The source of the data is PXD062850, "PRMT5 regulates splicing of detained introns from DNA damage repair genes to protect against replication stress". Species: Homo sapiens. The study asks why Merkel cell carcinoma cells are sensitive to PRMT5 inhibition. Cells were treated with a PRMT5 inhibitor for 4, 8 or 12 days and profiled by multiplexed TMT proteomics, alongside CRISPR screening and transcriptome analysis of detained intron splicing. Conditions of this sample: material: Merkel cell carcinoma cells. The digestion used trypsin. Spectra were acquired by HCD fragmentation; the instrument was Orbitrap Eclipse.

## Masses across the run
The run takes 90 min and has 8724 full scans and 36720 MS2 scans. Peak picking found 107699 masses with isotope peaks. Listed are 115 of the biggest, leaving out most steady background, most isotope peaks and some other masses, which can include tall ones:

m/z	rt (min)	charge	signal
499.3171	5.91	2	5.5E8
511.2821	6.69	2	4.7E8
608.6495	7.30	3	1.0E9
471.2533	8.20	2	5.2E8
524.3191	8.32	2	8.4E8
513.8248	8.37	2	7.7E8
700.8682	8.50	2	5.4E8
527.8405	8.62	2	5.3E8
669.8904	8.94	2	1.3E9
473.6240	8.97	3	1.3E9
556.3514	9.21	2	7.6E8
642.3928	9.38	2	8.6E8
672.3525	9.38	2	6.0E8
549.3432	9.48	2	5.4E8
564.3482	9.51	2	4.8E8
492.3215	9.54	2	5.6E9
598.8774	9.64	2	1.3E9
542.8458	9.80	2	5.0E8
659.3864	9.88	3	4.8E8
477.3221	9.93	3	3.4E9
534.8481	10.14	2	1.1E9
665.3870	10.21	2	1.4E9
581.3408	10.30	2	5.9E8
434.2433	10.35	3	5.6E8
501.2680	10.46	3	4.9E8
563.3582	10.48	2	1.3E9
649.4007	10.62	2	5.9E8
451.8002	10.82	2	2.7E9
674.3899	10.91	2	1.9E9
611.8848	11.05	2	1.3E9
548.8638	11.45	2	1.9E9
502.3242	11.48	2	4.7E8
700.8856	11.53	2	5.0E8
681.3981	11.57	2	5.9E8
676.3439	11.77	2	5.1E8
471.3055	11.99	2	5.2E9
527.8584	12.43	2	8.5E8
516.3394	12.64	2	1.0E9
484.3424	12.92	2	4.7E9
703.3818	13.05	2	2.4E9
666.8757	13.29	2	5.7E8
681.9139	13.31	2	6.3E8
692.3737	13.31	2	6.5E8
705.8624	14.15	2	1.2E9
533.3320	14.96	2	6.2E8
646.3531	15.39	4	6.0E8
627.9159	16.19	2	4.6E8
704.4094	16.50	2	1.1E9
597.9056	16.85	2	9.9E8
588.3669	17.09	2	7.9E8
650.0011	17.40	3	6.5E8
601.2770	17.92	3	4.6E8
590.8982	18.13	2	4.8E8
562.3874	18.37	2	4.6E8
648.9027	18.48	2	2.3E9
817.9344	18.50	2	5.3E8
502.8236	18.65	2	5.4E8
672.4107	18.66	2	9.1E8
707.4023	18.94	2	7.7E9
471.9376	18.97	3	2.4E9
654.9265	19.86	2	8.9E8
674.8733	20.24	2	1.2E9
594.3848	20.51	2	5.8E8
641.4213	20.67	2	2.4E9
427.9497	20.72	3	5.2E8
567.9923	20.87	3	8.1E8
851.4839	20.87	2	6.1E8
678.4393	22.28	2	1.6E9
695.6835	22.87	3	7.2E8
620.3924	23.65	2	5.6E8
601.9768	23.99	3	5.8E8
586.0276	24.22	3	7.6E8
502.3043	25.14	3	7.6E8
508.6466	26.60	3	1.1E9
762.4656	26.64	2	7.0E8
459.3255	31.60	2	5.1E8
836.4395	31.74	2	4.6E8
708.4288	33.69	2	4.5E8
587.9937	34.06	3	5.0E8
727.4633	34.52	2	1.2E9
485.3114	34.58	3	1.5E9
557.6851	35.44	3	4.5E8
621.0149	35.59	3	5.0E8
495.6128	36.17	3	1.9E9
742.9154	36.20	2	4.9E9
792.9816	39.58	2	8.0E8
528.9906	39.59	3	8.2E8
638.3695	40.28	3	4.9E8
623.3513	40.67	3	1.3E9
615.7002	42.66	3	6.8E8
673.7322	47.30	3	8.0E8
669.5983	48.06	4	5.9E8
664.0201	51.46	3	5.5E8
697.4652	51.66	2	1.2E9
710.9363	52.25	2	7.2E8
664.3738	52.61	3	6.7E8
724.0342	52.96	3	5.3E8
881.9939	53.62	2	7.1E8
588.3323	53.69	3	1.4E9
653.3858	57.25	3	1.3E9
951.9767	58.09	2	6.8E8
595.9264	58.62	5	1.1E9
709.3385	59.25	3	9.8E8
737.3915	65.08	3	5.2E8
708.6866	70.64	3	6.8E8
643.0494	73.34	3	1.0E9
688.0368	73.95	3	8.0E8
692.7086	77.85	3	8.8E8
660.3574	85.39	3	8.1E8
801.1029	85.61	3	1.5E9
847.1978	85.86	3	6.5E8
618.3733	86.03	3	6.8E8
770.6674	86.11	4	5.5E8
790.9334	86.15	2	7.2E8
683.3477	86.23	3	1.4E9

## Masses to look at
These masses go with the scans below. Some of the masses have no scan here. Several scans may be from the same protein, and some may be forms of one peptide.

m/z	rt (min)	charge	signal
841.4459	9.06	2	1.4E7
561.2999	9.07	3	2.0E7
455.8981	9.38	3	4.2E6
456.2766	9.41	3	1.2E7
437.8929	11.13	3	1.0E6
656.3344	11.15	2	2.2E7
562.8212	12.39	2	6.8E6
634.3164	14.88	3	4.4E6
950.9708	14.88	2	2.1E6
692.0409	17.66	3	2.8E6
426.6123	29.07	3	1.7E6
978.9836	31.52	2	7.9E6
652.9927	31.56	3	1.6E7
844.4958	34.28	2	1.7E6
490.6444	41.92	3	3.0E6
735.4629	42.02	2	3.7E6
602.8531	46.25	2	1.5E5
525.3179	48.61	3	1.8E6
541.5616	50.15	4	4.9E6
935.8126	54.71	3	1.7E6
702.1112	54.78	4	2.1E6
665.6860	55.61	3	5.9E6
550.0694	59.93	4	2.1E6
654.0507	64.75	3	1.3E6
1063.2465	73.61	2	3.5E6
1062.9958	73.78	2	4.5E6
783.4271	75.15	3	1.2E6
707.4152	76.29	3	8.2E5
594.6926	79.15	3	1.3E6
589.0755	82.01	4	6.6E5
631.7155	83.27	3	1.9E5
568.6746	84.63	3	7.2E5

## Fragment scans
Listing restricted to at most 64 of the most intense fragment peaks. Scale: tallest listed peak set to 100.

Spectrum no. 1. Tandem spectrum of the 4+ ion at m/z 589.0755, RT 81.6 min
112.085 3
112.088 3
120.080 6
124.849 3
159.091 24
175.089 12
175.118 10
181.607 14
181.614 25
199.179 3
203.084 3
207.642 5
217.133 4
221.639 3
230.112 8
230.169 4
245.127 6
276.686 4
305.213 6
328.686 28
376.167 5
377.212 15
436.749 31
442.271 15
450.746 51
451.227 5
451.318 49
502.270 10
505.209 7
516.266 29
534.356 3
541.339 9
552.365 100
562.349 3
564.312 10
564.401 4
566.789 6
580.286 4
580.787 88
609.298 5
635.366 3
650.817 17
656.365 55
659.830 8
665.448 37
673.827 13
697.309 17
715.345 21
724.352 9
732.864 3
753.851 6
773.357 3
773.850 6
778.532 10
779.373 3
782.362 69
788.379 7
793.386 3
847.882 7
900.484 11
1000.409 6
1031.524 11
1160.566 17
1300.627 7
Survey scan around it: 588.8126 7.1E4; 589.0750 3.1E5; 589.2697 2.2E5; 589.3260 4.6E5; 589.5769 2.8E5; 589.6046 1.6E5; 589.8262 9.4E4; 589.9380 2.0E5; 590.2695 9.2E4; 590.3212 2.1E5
Peptide matches:
* [+304.2071]-HVDPFMEWTQIITK[+304.2071] (0.99)
Matched peaks:
m/z 552.365: y2
m/z 580.787: b7^2+
m/z 656.365: b3
m/z 450.746: b5^2+
m/z 451.318: y1
m/z 665.448: y3
m/z 516.266: b6^2+
m/z 328.686: b3^2+
m/z 159.091: immonium W
m/z 715.345: b9-H2O^2+
m/z 1160.566: b7
m/z 377.212: b4^2+
m/z 442.271: b1
m/z 673.827: b8^2+
m/z 900.484: b5
m/z 1031.524: b6
m/z 778.532: y4
m/z 724.352: b9^2+
m/z 541.339: b2
m/z 230.112: int(TQ)
m/z 505.209: int(PFME)
m/z 788.379: b10^2+
m/z 305.213: whole tag
m/z 120.080: immonium F
m/z 245.127: int(PF)
m/z 376.167: int(PFM)
m/z 276.686: y2^2+
m/z 217.133: int(PF-CO)
m/z 779.373: b10-H2O^2+
m/z 221.639: b1^2+
m/z 534.356: y2-H2O

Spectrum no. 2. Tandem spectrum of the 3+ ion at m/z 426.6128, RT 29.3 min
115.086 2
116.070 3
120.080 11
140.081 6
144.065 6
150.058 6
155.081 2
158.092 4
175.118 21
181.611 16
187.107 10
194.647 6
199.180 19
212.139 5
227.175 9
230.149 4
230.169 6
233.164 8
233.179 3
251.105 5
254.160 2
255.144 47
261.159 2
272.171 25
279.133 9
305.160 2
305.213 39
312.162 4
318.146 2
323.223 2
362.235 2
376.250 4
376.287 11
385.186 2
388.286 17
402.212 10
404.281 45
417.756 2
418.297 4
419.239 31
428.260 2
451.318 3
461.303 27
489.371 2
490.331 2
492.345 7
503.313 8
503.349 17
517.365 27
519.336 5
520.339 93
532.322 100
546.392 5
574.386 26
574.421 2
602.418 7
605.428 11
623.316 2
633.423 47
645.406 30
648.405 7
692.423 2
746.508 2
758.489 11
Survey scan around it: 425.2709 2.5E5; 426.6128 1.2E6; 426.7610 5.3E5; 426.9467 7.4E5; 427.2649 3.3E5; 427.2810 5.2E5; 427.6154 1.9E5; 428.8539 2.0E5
Peptide matches:
* SK[+304.2071]LILFPR (0.99)
Matched peaks:
m/z 532.322: y4
m/z 520.339: b2
m/z 633.423: b3
m/z 255.144: y2-NH3
m/z 305.213: whole tag
m/z 419.239: y3
m/z 645.406: y5
m/z 272.171: y2
m/z 175.118: y1
m/z 199.180: int(LI-CO)
m/z 120.080: immonium F
m/z 605.428: a3
m/z 758.489: y6
m/z 402.212: y3-NH3
m/z 227.175: int(LI)
m/z 503.313: b2-NH3
m/z 233.164: int(LF-CO)
m/z 492.345: a2
m/z 546.392: int(K[+304.2071]L)
m/z 158.092: y1-NH3
m/z 746.508: b4
m/z 254.160: y2-H2O
m/z 261.159: int(LF)

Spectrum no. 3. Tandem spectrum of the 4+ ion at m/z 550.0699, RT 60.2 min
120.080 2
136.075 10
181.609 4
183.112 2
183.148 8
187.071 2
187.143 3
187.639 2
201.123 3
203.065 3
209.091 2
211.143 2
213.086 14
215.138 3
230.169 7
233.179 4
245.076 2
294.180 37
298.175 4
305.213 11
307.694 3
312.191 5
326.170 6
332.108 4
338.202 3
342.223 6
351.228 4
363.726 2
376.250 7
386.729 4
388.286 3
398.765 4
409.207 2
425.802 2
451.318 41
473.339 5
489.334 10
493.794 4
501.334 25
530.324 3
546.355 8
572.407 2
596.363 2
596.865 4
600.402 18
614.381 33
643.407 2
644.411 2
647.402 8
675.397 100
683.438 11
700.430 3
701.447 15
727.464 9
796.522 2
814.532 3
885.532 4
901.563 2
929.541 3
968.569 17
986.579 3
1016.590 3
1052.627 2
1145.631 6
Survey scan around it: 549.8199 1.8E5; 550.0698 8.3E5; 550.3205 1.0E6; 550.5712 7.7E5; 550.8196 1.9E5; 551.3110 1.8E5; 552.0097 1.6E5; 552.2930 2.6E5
Peptide matches:
* [+304.2071]-PVVTISDEPDILYK[+304.2071] (0.99)
Matched peaks:
m/z 451.318: y1
m/z 614.381: y2
m/z 501.334: b2
m/z 600.402: b3
m/z 701.447: b4
m/z 683.438: b4-H2O
m/z 305.213: whole tag
m/z 136.075: immonium Y
m/z 727.464: y3
m/z 326.170: int(PDI)
m/z 1145.631: b8
m/z 473.339: a2
m/z 332.108: int(SDE)
m/z 814.532: b5
m/z 307.694: y2^2+
m/z 1016.590: b7
m/z 796.522: b5-H2O
m/z 901.563: b6
m/z 572.407: a3
m/z 1052.627: y6

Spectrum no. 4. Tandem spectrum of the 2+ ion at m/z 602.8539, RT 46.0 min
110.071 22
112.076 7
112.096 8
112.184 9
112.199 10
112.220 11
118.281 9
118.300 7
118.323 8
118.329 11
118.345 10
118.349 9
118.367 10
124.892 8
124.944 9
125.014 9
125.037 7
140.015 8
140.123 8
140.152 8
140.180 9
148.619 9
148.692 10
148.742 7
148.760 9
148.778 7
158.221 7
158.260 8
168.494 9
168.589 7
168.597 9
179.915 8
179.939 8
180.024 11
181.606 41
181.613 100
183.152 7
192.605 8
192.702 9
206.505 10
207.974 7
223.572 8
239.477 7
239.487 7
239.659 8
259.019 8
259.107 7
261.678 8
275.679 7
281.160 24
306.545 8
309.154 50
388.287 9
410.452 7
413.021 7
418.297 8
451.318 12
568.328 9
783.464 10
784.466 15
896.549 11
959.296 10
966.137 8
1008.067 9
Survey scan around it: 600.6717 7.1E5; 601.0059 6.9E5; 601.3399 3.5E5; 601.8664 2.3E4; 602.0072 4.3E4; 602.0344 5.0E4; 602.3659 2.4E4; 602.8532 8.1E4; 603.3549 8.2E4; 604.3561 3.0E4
Peptide matches: unknown

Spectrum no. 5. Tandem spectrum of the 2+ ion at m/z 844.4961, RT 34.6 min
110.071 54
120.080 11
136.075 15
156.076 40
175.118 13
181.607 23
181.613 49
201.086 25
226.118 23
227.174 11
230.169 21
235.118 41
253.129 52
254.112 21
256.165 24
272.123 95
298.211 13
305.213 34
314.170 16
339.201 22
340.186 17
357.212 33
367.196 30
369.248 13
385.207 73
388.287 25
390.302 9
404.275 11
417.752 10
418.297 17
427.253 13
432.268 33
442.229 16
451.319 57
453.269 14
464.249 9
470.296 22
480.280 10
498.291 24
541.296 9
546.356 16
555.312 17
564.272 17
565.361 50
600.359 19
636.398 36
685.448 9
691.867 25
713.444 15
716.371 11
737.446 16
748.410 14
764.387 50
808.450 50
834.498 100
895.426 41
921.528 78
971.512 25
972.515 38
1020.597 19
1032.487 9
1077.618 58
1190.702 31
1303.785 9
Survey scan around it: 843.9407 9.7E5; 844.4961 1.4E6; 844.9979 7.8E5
Peptide matches:
* EAALILGVSPTANK[+304.2071] (0.99)
Matched peaks:
m/z 834.498: y5
m/z 272.123: b3
m/z 921.528: y6
m/z 385.207: b4
m/z 1077.618: y8
m/z 451.319: y1
m/z 565.361: y2
m/z 636.398: y3
m/z 305.213: whole tag
m/z 357.212: a4
m/z 1190.702: y9
m/z 367.196: b4-H2O
m/z 201.086: b2
m/z 256.165: int(AAL)
m/z 498.291: b5
m/z 470.296: a5
m/z 254.112: b3-H2O
m/z 1020.597: y7
m/z 737.446: y4
m/z 369.248: int(AALI)
m/z 298.211: int(ALI)
m/z 227.174: int(LI)
m/z 480.280: b5-H2O
m/z 1303.785: y10

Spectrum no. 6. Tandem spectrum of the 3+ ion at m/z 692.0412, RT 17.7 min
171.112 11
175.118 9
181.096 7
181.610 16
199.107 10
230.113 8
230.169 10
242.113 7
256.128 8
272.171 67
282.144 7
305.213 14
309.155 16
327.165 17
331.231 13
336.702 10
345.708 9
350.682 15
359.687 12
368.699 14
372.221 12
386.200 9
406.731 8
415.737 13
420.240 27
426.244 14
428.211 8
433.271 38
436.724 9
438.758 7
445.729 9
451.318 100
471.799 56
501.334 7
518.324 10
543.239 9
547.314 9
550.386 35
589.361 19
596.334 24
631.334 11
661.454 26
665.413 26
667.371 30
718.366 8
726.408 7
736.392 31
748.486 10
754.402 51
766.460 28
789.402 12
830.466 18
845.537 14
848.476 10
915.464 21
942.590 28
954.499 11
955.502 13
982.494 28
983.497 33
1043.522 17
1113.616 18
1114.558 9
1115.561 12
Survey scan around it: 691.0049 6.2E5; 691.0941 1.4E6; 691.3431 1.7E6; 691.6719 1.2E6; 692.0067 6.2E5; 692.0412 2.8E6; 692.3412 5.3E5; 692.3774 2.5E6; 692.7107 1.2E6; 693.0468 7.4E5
Peptide matches:
* [+304.2071]-QYASPMPTQTDVK[+304.2071] (0.99)
Matched peaks:
m/z 451.318: y1
m/z 754.402: b4
m/z 433.271: b1
m/z 550.386: y2
m/z 983.497: b6 isotope
m/z 736.392: b4-H2O
m/z 667.371: b3
m/z 766.460: y4
m/z 982.494: b6
m/z 665.413: y3
m/z 596.334: b2
m/z 327.165: int(PTQ)
m/z 309.155: int(PTQ-H2O)
m/z 305.213: whole tag
m/z 954.499: a6
m/z 543.239: int(PTQTD)
m/z 428.211: int(PTQT)
m/z 256.128: int(ASP)
m/z 438.758: y5-H2O^2+
m/z 726.408: a4

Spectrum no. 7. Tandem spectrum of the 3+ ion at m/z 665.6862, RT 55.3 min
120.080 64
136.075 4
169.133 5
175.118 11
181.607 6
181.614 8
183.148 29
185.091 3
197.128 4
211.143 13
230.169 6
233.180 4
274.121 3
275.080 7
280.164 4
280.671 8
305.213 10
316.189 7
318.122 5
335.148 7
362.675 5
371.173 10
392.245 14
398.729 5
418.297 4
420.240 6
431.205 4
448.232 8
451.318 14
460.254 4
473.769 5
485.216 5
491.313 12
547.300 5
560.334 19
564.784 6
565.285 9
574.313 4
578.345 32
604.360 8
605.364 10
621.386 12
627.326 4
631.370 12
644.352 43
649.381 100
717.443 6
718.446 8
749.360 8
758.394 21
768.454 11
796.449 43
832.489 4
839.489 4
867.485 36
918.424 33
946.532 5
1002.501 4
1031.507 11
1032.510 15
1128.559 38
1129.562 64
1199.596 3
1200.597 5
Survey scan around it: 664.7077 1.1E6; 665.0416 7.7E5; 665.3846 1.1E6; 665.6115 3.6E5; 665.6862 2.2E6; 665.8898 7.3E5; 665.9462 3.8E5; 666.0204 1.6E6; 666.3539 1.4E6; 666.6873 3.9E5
Peptide matches:
* [+304.2071]-VSSASDYNSSELK[+304.2071] (0.90)
Matched peaks:
m/z 649.381: b4
m/z 578.345: b3
m/z 560.334: b3-H2O
m/z 451.318: y1
m/z 631.370: b4-H2O
m/z 621.386: a4
m/z 491.313: b2
m/z 305.213: whole tag
m/z 136.075: immonium Y

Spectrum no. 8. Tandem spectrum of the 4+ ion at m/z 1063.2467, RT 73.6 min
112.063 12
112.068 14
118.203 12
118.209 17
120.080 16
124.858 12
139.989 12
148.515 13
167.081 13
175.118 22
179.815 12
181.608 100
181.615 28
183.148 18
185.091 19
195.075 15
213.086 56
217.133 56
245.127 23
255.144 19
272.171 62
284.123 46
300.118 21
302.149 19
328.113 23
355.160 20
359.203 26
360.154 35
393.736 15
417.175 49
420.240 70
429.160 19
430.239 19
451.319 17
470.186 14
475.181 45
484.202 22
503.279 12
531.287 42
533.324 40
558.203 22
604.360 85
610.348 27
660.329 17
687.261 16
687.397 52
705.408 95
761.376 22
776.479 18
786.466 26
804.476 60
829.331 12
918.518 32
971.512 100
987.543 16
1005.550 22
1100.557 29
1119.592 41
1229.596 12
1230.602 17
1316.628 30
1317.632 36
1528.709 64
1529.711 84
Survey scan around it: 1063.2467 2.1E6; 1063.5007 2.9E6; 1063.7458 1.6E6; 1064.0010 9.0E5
Peptide matches:
* [+304.2071]-DLATVNSNPFDDPDAAELNPFGDPDSEEPITETASPR at M+2 (0.98)
Matched peaks:
m/z 971.512: y9
m/z 705.408: b4
m/z 604.360: b3
m/z 1529.711: y14 isotope
m/z 420.240: b1
m/z 1528.709: y14
m/z 272.171: y2
m/z 804.476: b5
m/z 217.133: int(PF-CO)
m/z 213.086: int(DP)
m/z 687.397: b4-H2O
m/z 417.175: int(PFGD)
m/z 284.123: int(PDA)
m/z 475.181: int(PFDD)
m/z 531.287: y5
m/z 1119.592: b8
m/z 533.324: b2
m/z 1317.632: y12 isotope
m/z 360.154: int(PFD)
m/z 918.518: b6
m/z 1316.628: y12
m/z 1100.557: y10
m/z 359.203: y3
m/z 786.466: b5-H2O
m/z 245.127: int(PF)
m/z 328.113: int(DDP)
m/z 761.376: y7
m/z 484.202: int(PDAAE)
m/z 558.203: int(PDSEE)
m/z 1005.550: b7
m/z 175.118: y1
m/z 300.118: int(PDS)
m/z 355.160: int(PDAA)
m/z 255.144: y2-NH3
m/z 430.239: y4
m/z 429.160: int(PDSE)
m/z 302.149: int(PFG)
m/z 185.091: int(SP)
m/z 776.479: a5
m/z 1230.602: y11 isotope
m/z 660.329: y6
m/z 120.080: immonium F
m/z 687.261: int(PFDDPD)
m/z 987.543: b7-H2O
m/z 167.081: int(SP-H2O)
m/z 1229.596: y11

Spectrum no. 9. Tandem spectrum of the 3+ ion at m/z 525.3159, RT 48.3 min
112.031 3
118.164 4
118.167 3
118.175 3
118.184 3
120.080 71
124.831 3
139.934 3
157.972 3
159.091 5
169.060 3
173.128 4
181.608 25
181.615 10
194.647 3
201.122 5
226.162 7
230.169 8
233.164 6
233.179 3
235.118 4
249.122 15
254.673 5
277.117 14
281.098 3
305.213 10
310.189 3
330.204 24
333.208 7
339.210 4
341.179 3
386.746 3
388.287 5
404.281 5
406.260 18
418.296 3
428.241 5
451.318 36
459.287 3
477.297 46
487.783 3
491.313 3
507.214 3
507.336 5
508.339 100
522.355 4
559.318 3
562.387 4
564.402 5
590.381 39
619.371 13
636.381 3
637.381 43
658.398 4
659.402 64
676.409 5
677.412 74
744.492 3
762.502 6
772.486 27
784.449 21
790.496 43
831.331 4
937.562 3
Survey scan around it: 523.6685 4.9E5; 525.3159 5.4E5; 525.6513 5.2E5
Peptide matches:
* [+304.2071]-TAISLFEGK[+304.2071] (0.99)
Matched peaks:
m/z 508.339: y2
m/z 677.412: b4
m/z 120.080: immonium F
m/z 659.402: b4-H2O
m/z 477.297: b2
m/z 790.496: b5
m/z 637.381: y3
m/z 590.381: b3
m/z 451.318: y1
m/z 772.486: b5-H2O
m/z 784.449: y4
m/z 406.260: b1
m/z 249.122: int(FE-CO)
m/z 277.117: int(FE)
m/z 619.371: y3-H2O
m/z 305.213: whole tag
m/z 226.162: y1^2+
m/z 762.502: a5
m/z 254.673: y2^2+
m/z 201.122: int(IS)
m/z 562.387: a3
m/z 173.128: int(IS-CO)
m/z 937.562: b6
m/z 310.189: y3-H2O^2+
m/z 459.287: b2-H2O
m/z 491.313: y2-NH3

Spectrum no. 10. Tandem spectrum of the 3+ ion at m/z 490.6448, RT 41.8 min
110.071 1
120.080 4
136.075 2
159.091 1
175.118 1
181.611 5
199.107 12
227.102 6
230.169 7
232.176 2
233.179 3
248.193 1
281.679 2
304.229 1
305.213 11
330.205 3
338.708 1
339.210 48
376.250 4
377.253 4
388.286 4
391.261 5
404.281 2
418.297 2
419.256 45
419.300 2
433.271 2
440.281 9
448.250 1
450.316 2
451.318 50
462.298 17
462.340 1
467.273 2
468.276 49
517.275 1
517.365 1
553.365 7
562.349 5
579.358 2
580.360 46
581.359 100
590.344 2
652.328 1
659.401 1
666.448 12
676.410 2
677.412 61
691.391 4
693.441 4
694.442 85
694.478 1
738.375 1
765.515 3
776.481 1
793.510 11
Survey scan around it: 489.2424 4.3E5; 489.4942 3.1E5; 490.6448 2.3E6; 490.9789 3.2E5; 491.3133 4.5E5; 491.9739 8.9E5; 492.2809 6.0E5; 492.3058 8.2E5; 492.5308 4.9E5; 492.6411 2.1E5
Peptide matches:
* [+304.2071]-YLLVPEK[+304.2071] (0.99)
Matched peaks:
m/z 581.359: b2
m/z 694.442: b3
m/z 677.412: y3
m/z 451.318: y1
m/z 468.276: b1
m/z 339.210: y3^2+
m/z 580.360: y2
m/z 199.107: int(PE-CO)
m/z 666.448: a3
m/z 793.510: b4
m/z 305.213: whole tag
m/z 440.281: a1
m/z 553.365: a2
m/z 227.102: int(PE)
m/z 562.349: y2-H2O
m/z 765.515: a4
m/z 330.205: y3-H2O^2+
m/z 136.075: immonium Y
m/z 281.679: y2-H2O^2+
m/z 659.401: y3-H2O
m/z 776.481: y4

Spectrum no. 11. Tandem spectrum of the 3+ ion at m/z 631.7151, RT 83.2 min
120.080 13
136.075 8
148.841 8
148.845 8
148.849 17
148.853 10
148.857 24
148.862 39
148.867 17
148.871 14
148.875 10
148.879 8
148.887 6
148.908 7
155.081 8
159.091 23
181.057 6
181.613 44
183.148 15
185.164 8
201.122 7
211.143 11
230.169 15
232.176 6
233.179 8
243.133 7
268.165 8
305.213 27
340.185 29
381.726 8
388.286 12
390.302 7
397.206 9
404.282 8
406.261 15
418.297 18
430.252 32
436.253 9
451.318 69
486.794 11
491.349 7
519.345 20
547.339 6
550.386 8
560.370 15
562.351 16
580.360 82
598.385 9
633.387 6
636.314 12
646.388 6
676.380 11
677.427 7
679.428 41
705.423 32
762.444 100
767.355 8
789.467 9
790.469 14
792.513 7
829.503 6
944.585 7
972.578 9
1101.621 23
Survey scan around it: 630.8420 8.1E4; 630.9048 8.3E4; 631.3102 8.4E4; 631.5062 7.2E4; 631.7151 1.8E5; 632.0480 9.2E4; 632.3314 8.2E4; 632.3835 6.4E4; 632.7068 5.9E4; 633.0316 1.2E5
Peptide matches:
* [+304.2071]-TIWGPLELVEK[+304.2071] (0.99)
Matched peaks:
m/z 762.444: b4
m/z 580.360: y2
m/z 451.318: y1
m/z 679.428: y3
m/z 705.423: b3
m/z 340.185: int(PLE)
m/z 305.213: whole tag
m/z 1101.621: b7
m/z 159.091: immonium W
m/z 519.345: b2
m/z 562.351: y2-H2O
m/z 183.148: int(PL-CO)
m/z 406.261: b1
m/z 211.143: int(PL)
m/z 397.206: int(GPLE)
m/z 972.578: b6
m/z 268.165: int(GPL)
m/z 155.081: int(GP)
m/z 792.513: y4
m/z 243.133: int(LE)
m/z 491.349: a2
m/z 677.427: a3
m/z 944.585: a6

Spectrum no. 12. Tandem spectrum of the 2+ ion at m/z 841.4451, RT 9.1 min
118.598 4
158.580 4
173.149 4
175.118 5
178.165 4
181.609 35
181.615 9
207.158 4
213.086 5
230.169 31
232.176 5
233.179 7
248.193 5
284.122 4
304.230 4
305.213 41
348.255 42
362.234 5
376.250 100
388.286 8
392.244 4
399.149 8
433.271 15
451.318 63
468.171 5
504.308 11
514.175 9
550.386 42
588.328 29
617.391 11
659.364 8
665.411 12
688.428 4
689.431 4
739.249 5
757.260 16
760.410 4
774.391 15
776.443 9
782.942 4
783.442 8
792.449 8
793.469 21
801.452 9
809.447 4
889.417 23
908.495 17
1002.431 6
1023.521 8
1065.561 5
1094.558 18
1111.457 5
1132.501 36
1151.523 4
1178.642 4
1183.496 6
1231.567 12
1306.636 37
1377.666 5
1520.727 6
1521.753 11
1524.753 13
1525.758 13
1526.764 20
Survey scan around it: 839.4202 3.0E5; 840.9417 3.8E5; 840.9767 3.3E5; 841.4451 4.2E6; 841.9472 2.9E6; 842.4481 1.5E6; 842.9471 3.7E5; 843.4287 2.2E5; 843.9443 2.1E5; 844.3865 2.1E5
Peptide matches:
* [+304.2071]-APDADDQDVK[+304.2071] (0.99)
Matched peaks:
m/z 376.250: b1
m/z 451.318: y1
m/z 348.255: a1
m/z 550.386: y2
m/z 305.213: whole tag
m/z 1306.636: y9
m/z 1132.501: b8
m/z 588.328: b3
m/z 889.417: b6
m/z 793.469: y4
m/z 1094.558: y7
m/z 908.495: y5
m/z 774.391: b5
m/z 665.411: y3
m/z 1231.567: b9
m/z 514.175: int(PDADD)
m/z 776.443: y4-NH3
m/z 399.149: int(PDAD)
m/z 659.364: b4
m/z 1023.521: y6
m/z 213.086: int(PD)
m/z 284.122: int(PDA)

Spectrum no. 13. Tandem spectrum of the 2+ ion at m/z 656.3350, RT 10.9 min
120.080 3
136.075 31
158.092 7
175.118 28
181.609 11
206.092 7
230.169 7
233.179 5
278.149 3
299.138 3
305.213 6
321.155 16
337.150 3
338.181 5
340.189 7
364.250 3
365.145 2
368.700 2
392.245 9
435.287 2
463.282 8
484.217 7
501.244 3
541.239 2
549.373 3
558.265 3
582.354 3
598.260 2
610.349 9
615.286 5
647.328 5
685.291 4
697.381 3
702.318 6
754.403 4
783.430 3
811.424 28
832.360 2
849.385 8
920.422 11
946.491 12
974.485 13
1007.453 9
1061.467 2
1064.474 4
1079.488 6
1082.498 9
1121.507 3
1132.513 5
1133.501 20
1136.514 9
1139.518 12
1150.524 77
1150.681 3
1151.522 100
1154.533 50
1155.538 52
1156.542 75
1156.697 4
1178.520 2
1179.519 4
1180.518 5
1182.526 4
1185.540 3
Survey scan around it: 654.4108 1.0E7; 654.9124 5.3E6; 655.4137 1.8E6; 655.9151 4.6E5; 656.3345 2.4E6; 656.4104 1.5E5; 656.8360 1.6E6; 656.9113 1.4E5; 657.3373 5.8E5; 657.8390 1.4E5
Peptide matches:
* [+304.2071]-SAFSGGYYR (0.99)
Matched peaks:
m/z 136.075: immonium Y
m/z 811.424: b6
m/z 175.118: y1
m/z 321.155: y2-NH3
m/z 974.485: b7
m/z 946.491: a7
m/z 920.422: y8
m/z 392.245: b1
m/z 610.349: b3
m/z 463.282: b2
m/z 849.385: y7
m/z 158.092: y1-NH3
m/z 484.217: y3-NH3
m/z 702.318: y6
m/z 305.213: whole tag
m/z 615.286: y5
m/z 647.328: precursor-H2O^2+
m/z 338.181: y2
m/z 754.403: b5
m/z 685.291: y6-NH3
m/z 120.080: immonium F
m/z 364.250: a1
m/z 582.354: a3
m/z 558.265: y4
m/z 501.244: y3
m/z 697.381: b4
m/z 783.430: a6
m/z 598.260: y5-NH3
m/z 832.360: y7-NH3
m/z 365.145: int(SGGY)
m/z 435.287: a2
m/z 541.239: y4-NH3

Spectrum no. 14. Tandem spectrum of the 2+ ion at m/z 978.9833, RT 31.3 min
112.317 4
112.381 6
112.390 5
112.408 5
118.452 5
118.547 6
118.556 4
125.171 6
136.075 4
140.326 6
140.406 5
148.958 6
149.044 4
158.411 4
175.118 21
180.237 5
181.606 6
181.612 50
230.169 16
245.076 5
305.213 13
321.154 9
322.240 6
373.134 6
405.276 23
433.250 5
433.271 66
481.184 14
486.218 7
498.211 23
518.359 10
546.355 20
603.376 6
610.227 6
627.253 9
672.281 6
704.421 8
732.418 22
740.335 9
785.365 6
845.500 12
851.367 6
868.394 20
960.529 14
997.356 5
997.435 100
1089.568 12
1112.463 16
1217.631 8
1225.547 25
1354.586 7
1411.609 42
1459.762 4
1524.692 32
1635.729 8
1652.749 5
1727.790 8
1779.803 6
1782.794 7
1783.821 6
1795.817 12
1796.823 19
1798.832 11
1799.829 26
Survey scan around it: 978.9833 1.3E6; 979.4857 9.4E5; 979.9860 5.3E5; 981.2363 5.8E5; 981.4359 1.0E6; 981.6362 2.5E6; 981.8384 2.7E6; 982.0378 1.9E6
Peptide matches:
* [+304.2071]-QIGEIDEQIEC[+57.0215]YR (0.99)
Matched peaks:
m/z 997.435: y7
m/z 433.271: b1
m/z 1411.609: y11
m/z 1524.692: y12
m/z 1225.547: y9
m/z 405.276: a1
m/z 498.211: y3
m/z 732.418: b4
m/z 175.118: y1
m/z 546.355: b2
m/z 868.394: y6
m/z 1112.463: y8
m/z 481.184: y3-NH3
m/z 960.529: b6
m/z 305.213: whole tag
m/z 1089.568: b7
m/z 845.500: b5
m/z 518.359: a2
m/z 740.335: y5
m/z 321.154: y2-NH3
m/z 627.253: y4
m/z 1217.631: b8
m/z 704.421: a4
m/z 1354.586: y10
m/z 486.218: int(IDEQ)
m/z 603.376: b3
m/z 373.134: int(DEQ)
m/z 851.367: y6-NH3
m/z 610.227: y4-NH3
m/z 245.076: int(DE)
m/z 136.075: immonium Y
m/z 1459.762: b10

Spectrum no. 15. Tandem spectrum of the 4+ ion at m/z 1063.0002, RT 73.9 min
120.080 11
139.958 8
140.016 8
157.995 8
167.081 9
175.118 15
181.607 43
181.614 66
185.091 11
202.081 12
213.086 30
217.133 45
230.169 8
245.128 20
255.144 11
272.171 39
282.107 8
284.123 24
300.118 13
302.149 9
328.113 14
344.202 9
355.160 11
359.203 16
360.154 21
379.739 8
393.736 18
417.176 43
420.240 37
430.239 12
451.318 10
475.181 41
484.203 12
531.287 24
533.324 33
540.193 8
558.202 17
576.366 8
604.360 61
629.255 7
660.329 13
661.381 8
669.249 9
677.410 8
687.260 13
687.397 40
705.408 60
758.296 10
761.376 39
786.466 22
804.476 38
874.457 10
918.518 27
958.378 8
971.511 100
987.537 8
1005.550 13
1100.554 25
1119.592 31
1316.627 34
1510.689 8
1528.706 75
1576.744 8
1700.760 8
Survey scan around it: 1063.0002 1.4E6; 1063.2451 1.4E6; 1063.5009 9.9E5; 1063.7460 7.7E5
Peptide matches:
* [+304.2071]-DLATVNSNPFDDPDAAELNPFGDPDSEEPITETASPR at M+1 (0.95)
Matched peaks:
m/z 971.511: y9
m/z 1528.706: y14
m/z 604.360: b3
m/z 705.408: b4
m/z 217.133: int(PF-CO)
m/z 417.176: int(PFGD)
m/z 475.181: int(PFDD)
m/z 687.397: b4-H2O
m/z 272.171: y2
m/z 761.376: y7
m/z 804.476: b5
m/z 420.240: b1
m/z 1316.627: y12
m/z 533.324: b2
m/z 1119.592: b8
m/z 213.086: int(DP)
m/z 918.518: b6
m/z 1100.554: y10
m/z 284.123: int(PDA)
m/z 531.287: y5
m/z 786.466: b5-H2O
m/z 360.154: int(PFD)
m/z 245.128: int(PF)
m/z 558.202: int(PDSEE)
m/z 359.203: y3
m/z 175.118: y1
m/z 328.113: int(DDP)
m/z 660.329: y6
m/z 1005.550: b7
m/z 687.260: int(PFDDPD)
m/z 300.118: int(PDS)
m/z 430.239: y4
m/z 484.203: int(PDAAE)
m/z 202.081: int(NS)
m/z 355.160: int(PDAA)
m/z 185.091: int(SP)
m/z 120.080: immonium F
m/z 255.144: y2-NH3
m/z 874.457: y8
m/z 302.149: int(PFG)
m/z 167.081: int(SP-H2O)
m/z 1510.689: y14-H2O
m/z 1700.760: y16
m/z 987.537: b7-H2O
m/z 677.410: a4
m/z 576.366: a3
m/z 1576.744: b12-NH3
m/z 282.107: int(PDS-H2O)
m/z 629.255: int(PFGDPD)

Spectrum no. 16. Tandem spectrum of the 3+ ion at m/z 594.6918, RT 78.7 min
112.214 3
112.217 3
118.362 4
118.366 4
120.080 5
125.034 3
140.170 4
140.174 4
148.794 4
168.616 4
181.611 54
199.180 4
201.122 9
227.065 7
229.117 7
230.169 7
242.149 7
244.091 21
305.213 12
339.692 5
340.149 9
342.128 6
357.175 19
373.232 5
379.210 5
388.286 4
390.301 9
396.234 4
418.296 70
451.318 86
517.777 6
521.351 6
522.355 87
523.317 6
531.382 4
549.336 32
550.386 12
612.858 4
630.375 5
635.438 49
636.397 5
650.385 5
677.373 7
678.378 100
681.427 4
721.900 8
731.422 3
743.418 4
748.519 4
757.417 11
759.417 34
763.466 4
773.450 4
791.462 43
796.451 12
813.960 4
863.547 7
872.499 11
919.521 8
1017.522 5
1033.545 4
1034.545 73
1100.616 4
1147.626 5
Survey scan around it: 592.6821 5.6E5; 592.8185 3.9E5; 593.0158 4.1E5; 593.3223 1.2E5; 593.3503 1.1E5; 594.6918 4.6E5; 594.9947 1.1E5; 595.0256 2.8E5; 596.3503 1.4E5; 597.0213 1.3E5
Peptide matches:
* [+304.2071]-IMELQDILAK[+304.2071] (0.99)
Matched peaks:
m/z 678.378: b3
m/z 522.355: y2
m/z 451.318: y1
m/z 1034.545: b6
m/z 418.296: b1
m/z 635.438: y3
m/z 791.462: b4
m/z 549.336: b2
m/z 244.091: int(QD)
m/z 357.175: int(LQD)
m/z 305.213: whole tag
m/z 390.301: a1
m/z 201.122: int(DI-CO)
m/z 919.521: b5
m/z 242.149: int(LQ)
m/z 229.117: int(DI)
m/z 863.547: y5
m/z 650.385: a3
m/z 1017.522: b6-NH3
m/z 1147.626: b7
m/z 773.450: b4-H2O
m/z 763.466: a4
m/z 748.519: y4

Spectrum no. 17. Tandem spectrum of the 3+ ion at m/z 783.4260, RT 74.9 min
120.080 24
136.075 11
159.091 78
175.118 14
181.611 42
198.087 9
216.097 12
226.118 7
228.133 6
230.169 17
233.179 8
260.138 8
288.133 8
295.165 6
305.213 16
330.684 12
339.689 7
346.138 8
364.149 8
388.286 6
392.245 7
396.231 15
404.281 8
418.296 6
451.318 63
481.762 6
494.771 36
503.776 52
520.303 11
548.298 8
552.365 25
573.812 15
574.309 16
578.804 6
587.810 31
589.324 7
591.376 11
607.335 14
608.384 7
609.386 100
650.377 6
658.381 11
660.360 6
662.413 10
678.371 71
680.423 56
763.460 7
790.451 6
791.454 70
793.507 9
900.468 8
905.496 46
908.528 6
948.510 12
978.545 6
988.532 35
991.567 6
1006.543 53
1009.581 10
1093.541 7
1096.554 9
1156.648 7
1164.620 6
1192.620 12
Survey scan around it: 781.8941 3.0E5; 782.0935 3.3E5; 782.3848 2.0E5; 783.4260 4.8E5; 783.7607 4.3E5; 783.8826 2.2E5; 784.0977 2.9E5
Peptide matches:
* [+304.2071]-SQSAINTWFTDLAGTK[+304.2071] (0.99)
Matched peaks:
m/z 609.386: y3
m/z 159.091: immonium W
m/z 678.371: b4
m/z 791.454: b5
m/z 451.318: y1
m/z 680.423: y4
m/z 1006.543: b7
m/z 905.496: b6
m/z 988.532: b7-H2O
m/z 552.365: y2
m/z 120.080: immonium F
m/z 305.213: whole tag
m/z 607.335: b3
m/z 216.097: int(QS)
m/z 1192.620: b8
m/z 591.376: y3-H2O
m/z 520.303: b2
m/z 1009.581: y7
m/z 662.413: y4-H2O
m/z 198.087: int(QS-H2O)
m/z 793.507: y5
m/z 364.149: int(FTD)
m/z 260.138: int(TW-CO)
m/z 288.133: int(TW)
m/z 346.138: int(FTD-H2O)
m/z 392.245: b1
m/z 589.324: b3-H2O
m/z 763.460: a5
m/z 1156.648: y8
m/z 228.133: int(IN)
m/z 660.360: b4-H2O
m/z 908.528: y6
m/z 991.567: y7-H2O
m/z 978.545: a7
m/z 1164.620: a8
m/z 650.377: a4

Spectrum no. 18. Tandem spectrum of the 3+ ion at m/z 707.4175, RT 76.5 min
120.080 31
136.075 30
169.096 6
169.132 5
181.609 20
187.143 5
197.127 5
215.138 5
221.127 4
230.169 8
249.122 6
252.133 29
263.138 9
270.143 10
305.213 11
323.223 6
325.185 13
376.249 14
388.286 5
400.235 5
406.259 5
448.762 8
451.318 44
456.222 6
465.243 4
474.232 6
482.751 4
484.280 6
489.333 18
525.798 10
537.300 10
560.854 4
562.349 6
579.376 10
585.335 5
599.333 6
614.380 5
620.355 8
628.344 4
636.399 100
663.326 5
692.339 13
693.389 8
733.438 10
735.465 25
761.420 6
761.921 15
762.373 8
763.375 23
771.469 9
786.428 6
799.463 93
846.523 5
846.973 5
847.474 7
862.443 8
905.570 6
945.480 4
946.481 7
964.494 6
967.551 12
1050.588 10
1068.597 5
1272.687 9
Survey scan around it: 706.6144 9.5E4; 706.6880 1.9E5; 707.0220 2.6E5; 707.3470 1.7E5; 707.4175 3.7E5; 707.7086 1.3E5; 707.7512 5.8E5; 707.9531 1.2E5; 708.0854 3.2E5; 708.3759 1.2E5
Peptide matches:
* [+304.2071]-ALFYPATFGIVGQK[+304.2071] (0.99)
Matched peaks:
m/z 636.399: b3
m/z 799.463: b4
m/z 451.318: y1
m/z 120.080: immonium F
m/z 136.075: immonium Y
m/z 252.133: int(PAT-H2O)
m/z 735.465: y4
m/z 489.333: b2
m/z 376.249: b1
m/z 967.551: b6
m/z 305.213: whole tag
m/z 579.376: y2
m/z 270.143: int(PAT)
m/z 1050.588: b7-H2O
m/z 771.469: a4
m/z 1272.687: b9
m/z 169.096: int(PA)
m/z 474.232: int(PATFG)
m/z 562.349: y2-NH3
m/z 249.122: int(TF)
m/z 905.570: y6
m/z 1068.597: b7
m/z 221.127: int(TF-CO)

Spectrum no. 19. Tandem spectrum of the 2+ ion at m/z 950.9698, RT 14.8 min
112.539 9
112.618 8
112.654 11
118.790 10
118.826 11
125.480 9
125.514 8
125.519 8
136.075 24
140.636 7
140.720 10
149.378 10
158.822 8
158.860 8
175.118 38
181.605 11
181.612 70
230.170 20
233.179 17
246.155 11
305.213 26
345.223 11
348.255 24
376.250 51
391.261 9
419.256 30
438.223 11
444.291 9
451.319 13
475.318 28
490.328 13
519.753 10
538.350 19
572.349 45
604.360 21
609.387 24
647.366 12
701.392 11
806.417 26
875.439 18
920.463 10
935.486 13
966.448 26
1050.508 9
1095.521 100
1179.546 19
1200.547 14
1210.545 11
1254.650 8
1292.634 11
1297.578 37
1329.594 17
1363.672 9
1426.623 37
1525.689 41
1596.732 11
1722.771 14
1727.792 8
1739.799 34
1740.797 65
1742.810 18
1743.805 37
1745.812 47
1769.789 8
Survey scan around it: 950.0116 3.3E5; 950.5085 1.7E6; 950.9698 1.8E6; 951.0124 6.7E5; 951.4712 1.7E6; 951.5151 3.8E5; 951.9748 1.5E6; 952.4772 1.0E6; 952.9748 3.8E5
Peptide matches:
* [+304.2071]-AVESDC[+57.0215]YAEQVVAR (0.99)
Matched peaks:
m/z 1095.521: y9
m/z 376.250: b1
m/z 572.349: y5
m/z 1525.689: y13
m/z 175.118: y1
m/z 1297.578: y11
m/z 1426.623: y12
m/z 475.318: b2
m/z 305.213: whole tag
m/z 966.448: b6
m/z 806.417: b5
m/z 136.075: immonium Y
m/z 348.255: a1
m/z 604.360: b3
m/z 1329.594: b9
m/z 1200.547: b8
m/z 935.486: y8
m/z 701.392: y6
m/z 345.223: y3
m/z 1210.545: y10
m/z 246.155: y2
m/z 444.291: y4

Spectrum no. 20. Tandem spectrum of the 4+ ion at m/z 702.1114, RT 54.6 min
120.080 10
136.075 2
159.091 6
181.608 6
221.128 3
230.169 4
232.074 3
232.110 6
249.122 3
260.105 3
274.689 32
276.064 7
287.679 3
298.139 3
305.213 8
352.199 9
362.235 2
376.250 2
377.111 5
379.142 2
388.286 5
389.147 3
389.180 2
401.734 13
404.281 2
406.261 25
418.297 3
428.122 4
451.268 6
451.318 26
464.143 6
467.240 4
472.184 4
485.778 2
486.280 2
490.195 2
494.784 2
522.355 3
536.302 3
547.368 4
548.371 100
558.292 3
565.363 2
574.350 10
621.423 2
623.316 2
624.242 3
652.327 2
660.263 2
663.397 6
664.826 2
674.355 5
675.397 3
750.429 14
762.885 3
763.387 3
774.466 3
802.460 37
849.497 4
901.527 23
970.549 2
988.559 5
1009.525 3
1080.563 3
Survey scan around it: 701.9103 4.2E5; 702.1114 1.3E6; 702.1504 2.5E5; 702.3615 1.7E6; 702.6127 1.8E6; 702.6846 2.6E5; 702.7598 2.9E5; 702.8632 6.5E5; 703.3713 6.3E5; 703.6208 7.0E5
Peptide matches:
* [+304.2071]-TPAEVVSTC[+57.0215]DITFAC[+57.0215]VSDPK[+304.2071] (0.99)
Matched peaks:
m/z 548.371: y2
m/z 802.460: b5
m/z 274.689: y2^2+
m/z 451.318: y1
m/z 406.261: b1
m/z 901.527: b6
m/z 750.429: y4
m/z 574.350: b3
m/z 120.080: immonium F
m/z 305.213: whole tag
m/z 276.064: int(C[+57.0215]D)
m/z 663.397: y3
m/z 232.110: int(C[+57.0215]V-CO)
m/z 464.143: int(STC[+57.0215]D)
m/z 377.111: int(TC[+57.0215]D)
m/z 988.559: b7
m/z 849.497: y5
m/z 260.105: int(C[+57.0215]V)
m/z 232.074: int(AC[+57.0215])
m/z 249.122: int(TF)
m/z 389.147: int(C[+57.0215]DI)
m/z 774.466: a5
m/z 298.139: int(PAE)
m/z 1080.563: y7
m/z 221.128: int(TF-CO)
m/z 1009.525: y6
m/z 490.195: int(TC[+57.0215]DI)
m/z 379.142: int(FAC[+57.0215])
m/z 970.549: b7-H2O

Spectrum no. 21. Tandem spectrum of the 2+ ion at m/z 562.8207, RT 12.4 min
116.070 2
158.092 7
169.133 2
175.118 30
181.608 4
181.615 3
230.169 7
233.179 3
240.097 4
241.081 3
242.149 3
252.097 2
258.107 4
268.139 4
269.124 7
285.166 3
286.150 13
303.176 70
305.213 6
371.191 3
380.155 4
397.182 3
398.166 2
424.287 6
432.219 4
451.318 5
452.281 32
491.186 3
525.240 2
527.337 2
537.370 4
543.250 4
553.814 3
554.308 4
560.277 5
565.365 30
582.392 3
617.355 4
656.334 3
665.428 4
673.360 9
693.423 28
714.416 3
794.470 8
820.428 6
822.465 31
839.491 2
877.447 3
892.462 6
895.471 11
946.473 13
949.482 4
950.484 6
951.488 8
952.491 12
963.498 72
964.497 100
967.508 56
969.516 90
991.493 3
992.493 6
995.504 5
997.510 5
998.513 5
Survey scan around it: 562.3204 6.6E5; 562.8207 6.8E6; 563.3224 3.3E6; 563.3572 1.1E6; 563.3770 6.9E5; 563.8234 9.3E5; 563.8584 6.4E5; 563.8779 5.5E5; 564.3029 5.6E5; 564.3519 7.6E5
Peptide matches:
* [+304.2071]-FIQEGAR (0.98)
Matched peaks:
m/z 303.176: y3
m/z 452.281: b1
m/z 822.465: b4
m/z 565.365: b2
m/z 175.118: y1
m/z 693.423: b3
m/z 286.150: y3-NH3
m/z 673.360: y6
m/z 794.470: a4
m/z 158.092: y1-NH3
m/z 305.213: whole tag
m/z 424.287: a1
m/z 560.277: y5
m/z 537.370: a2
m/z 258.107: int(EGA)
m/z 543.250: y5-NH3
m/z 240.097: int(EGA-H2O)
m/z 665.428: a3
m/z 432.219: y4
m/z 554.308: precursor-NH3^2+
m/z 553.814: precursor-H2O^2+
m/z 285.166: y3-H2O
m/z 371.191: int(IQE)
m/z 656.334: y6-NH3

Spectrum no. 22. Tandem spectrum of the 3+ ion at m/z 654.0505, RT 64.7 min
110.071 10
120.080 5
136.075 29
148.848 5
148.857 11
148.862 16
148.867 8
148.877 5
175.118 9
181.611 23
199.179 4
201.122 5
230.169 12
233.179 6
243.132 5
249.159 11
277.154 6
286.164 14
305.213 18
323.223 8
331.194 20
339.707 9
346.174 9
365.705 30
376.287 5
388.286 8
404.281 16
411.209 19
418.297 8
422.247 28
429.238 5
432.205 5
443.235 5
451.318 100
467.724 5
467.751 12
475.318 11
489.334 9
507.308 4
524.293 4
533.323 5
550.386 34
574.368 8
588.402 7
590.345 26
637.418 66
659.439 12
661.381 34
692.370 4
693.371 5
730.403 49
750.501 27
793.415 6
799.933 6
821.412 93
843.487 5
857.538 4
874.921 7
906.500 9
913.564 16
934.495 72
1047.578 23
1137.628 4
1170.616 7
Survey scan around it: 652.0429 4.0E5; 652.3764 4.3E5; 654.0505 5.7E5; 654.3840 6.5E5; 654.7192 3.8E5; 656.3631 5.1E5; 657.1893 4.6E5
Peptide matches:
* [+304.2071]-VADAC[+57.0215]LIYLSVK[+304.2071] (0.99)
Matched peaks:
m/z 451.318: y1
m/z 821.412: b5
m/z 934.495: b6
m/z 637.418: y3
m/z 661.381: b4
m/z 550.386: y2
m/z 136.075: immonium Y
m/z 750.501: y4
m/z 590.345: b3
m/z 1047.578: b7
m/z 305.213: whole tag
m/z 913.564: y5
m/z 404.281: b1
m/z 475.318: b2
m/z 249.159: int(IY-CO)
m/z 906.500: a6
m/z 793.415: a5
m/z 277.154: int(IY)
m/z 376.287: a1
m/z 201.122: int(LS)

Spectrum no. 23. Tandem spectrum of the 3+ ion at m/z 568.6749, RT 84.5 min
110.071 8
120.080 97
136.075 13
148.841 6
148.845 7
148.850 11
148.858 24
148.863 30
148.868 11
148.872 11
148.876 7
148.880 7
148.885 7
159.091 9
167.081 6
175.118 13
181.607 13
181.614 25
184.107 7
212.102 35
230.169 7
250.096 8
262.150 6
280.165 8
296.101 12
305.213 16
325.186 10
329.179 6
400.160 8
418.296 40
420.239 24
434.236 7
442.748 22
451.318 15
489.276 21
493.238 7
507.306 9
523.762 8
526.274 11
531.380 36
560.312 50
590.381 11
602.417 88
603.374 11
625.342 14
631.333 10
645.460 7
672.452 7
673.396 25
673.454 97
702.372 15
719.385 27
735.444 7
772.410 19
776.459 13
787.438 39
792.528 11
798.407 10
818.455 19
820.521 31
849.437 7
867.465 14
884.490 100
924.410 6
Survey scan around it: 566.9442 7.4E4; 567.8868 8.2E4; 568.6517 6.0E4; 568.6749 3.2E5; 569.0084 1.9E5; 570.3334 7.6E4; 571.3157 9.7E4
Peptide matches:
* [+304.2071]-LLAAFPNLANLSR (0.99)
Matched peaks:
m/z 884.490: y8
m/z 120.080: immonium F
m/z 673.454: b4
m/z 602.417: b3
m/z 560.312: y5
m/z 418.296: b1
m/z 787.438: y7
m/z 531.380: b2
m/z 212.102: int(PN)
m/z 820.521: b5
m/z 673.396: y6
m/z 442.748: y8^2+
m/z 489.276: y4
m/z 305.213: whole tag
m/z 867.465: y8-NH3
m/z 175.118: y1
m/z 792.528: a5
m/z 325.186: int(PNL)
m/z 434.236: y8-NH3^2+
m/z 645.460: a4
m/z 184.107: int(PN-CO)
m/z 262.150: y2

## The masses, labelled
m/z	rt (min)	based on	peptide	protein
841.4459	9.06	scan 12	[+304.2071]-APDADDQDVK[+304.2071]	ZNF830
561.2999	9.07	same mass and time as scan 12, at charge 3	[+304.2071]-APDADDQDVK[+304.2071]	ZNF830
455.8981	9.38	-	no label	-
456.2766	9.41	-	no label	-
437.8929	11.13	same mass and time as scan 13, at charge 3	[+304.2071]-SAFSGGYYR	DNAJC19
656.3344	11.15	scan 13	[+304.2071]-SAFSGGYYR	DNAJC19
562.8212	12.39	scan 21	[+304.2071]-FIQEGAR	GLYR1
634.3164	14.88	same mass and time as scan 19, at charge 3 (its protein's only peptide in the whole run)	[+304.2071]-AVESDC[+57.0215]YAEQVVAR	SEMA4C (rests on one peptide)
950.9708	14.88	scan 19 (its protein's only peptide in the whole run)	[+304.2071]-AVESDC[+57.0215]YAEQVVAR	SEMA4C (rests on one peptide)
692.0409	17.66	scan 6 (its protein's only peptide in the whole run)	[+304.2071]-QYASPMPTQTDVK[+304.2071]	EHBP1 (rests on one peptide)
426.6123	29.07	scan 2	SK[+304.2071]LILFPR	RPL13
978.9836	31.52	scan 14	[+304.2071]-QIGEIDEQIEC[+57.0215]YR	ZNF830
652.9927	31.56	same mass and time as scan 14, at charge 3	[+304.2071]-QIGEIDEQIEC[+57.0215]YR	ZNF830
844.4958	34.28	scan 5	EAALILGVSPTANK[+304.2071]	DNAJC19
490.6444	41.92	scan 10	[+304.2071]-YLLVPEK[+304.2071]	DDX49
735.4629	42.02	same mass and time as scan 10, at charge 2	[+304.2071]-YLLVPEK[+304.2071]	DDX49
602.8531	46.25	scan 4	no label	-
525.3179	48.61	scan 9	[+304.2071]-TAISLFEGK[+304.2071]	ACTR8
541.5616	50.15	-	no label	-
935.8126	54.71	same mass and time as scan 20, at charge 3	[+304.2071]-TPAEVVSTC[+57.0215]DITFAC[+57.0215]VSDPK[+304.2071]	GLYR1
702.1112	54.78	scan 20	[+304.2071]-TPAEVVSTC[+57.0215]DITFAC[+57.0215]VSDPK[+304.2071]	GLYR1
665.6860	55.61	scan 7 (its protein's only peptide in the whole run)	[+304.2071]-VSSASDYNSSELK[+304.2071]	BMP6 (rests on one peptide)
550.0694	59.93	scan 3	[+304.2071]-PVVTISDEPDILYK[+304.2071]	MRPS10
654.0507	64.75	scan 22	[+304.2071]-VADAC[+57.0215]LIYLSVK[+304.2071]	TTI1
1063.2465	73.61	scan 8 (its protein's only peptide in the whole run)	[+304.2071]-DLATVNSNPFDDPDAAELNPFGDPDSEEPITETASPR at M+2	EHBP1 (rests on one peptide)
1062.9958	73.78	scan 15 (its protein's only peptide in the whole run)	[+304.2071]-DLATVNSNPFDDPDAAELNPFGDPDSEEPITETASPR at M+1	EHBP1 (rests on one peptide)
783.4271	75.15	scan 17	[+304.2071]-SQSAINTWFTDLAGTK[+304.2071]	MED12
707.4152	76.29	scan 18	[+304.2071]-ALFYPATFGIVGQK[+304.2071]	ACTR8
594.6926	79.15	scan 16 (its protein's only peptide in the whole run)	[+304.2071]-IMELQDILAK[+304.2071]	NELL2 (rests on one peptide)
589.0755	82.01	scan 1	[+304.2071]-HVDPFMEWTQIITK[+304.2071]	MED12
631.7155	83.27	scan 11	[+304.2071]-TIWGPLELVEK[+304.2071]	RUFY2
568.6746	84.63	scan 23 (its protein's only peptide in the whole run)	[+304.2071]-LLAAFPNLANLSR	KLHDC10 (rests on one peptide)

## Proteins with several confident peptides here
- Scans 1 and 17: 2 peptides of Mediator of RNA polymerase II transcription subunit 12 (MED12, Q93074). These scans cover residues 109-124 and 179-192 of its 2177 residues.
- Scans 5 and 13: 2 peptides of Mitochondrial import inner membrane translocase subunit TIM14 (DNAJC19, Q96DA6). These scans cover residues 43-51 and 62-75 of its 116 residues.
- Scans 6, 8 and 15: 2 peptides of EH domain-binding protein 1 (EHBP1, Q8NDI1). These scans cover residues 123-135 and 261-297 of its 1231 residues.
- Scans 9 and 18: 2 peptides of Actin-related protein 8 (ACTR8, Q9H981). These scans cover residues 391-404 and 499-507 of its 624 residues.
- Scans 12 and 14: 2 peptides of Zinc finger protein 830 (ZNF830, Q96NB3). These scans cover residues 105-114 and 304-316 of its 372 residues.
- Scans 20 and 21: 2 peptides of Cytokine-like nuclear factor N-PAC (GLYR1, Q49A26). These scans cover residues 306-312 and 316-335 of its 553 residues.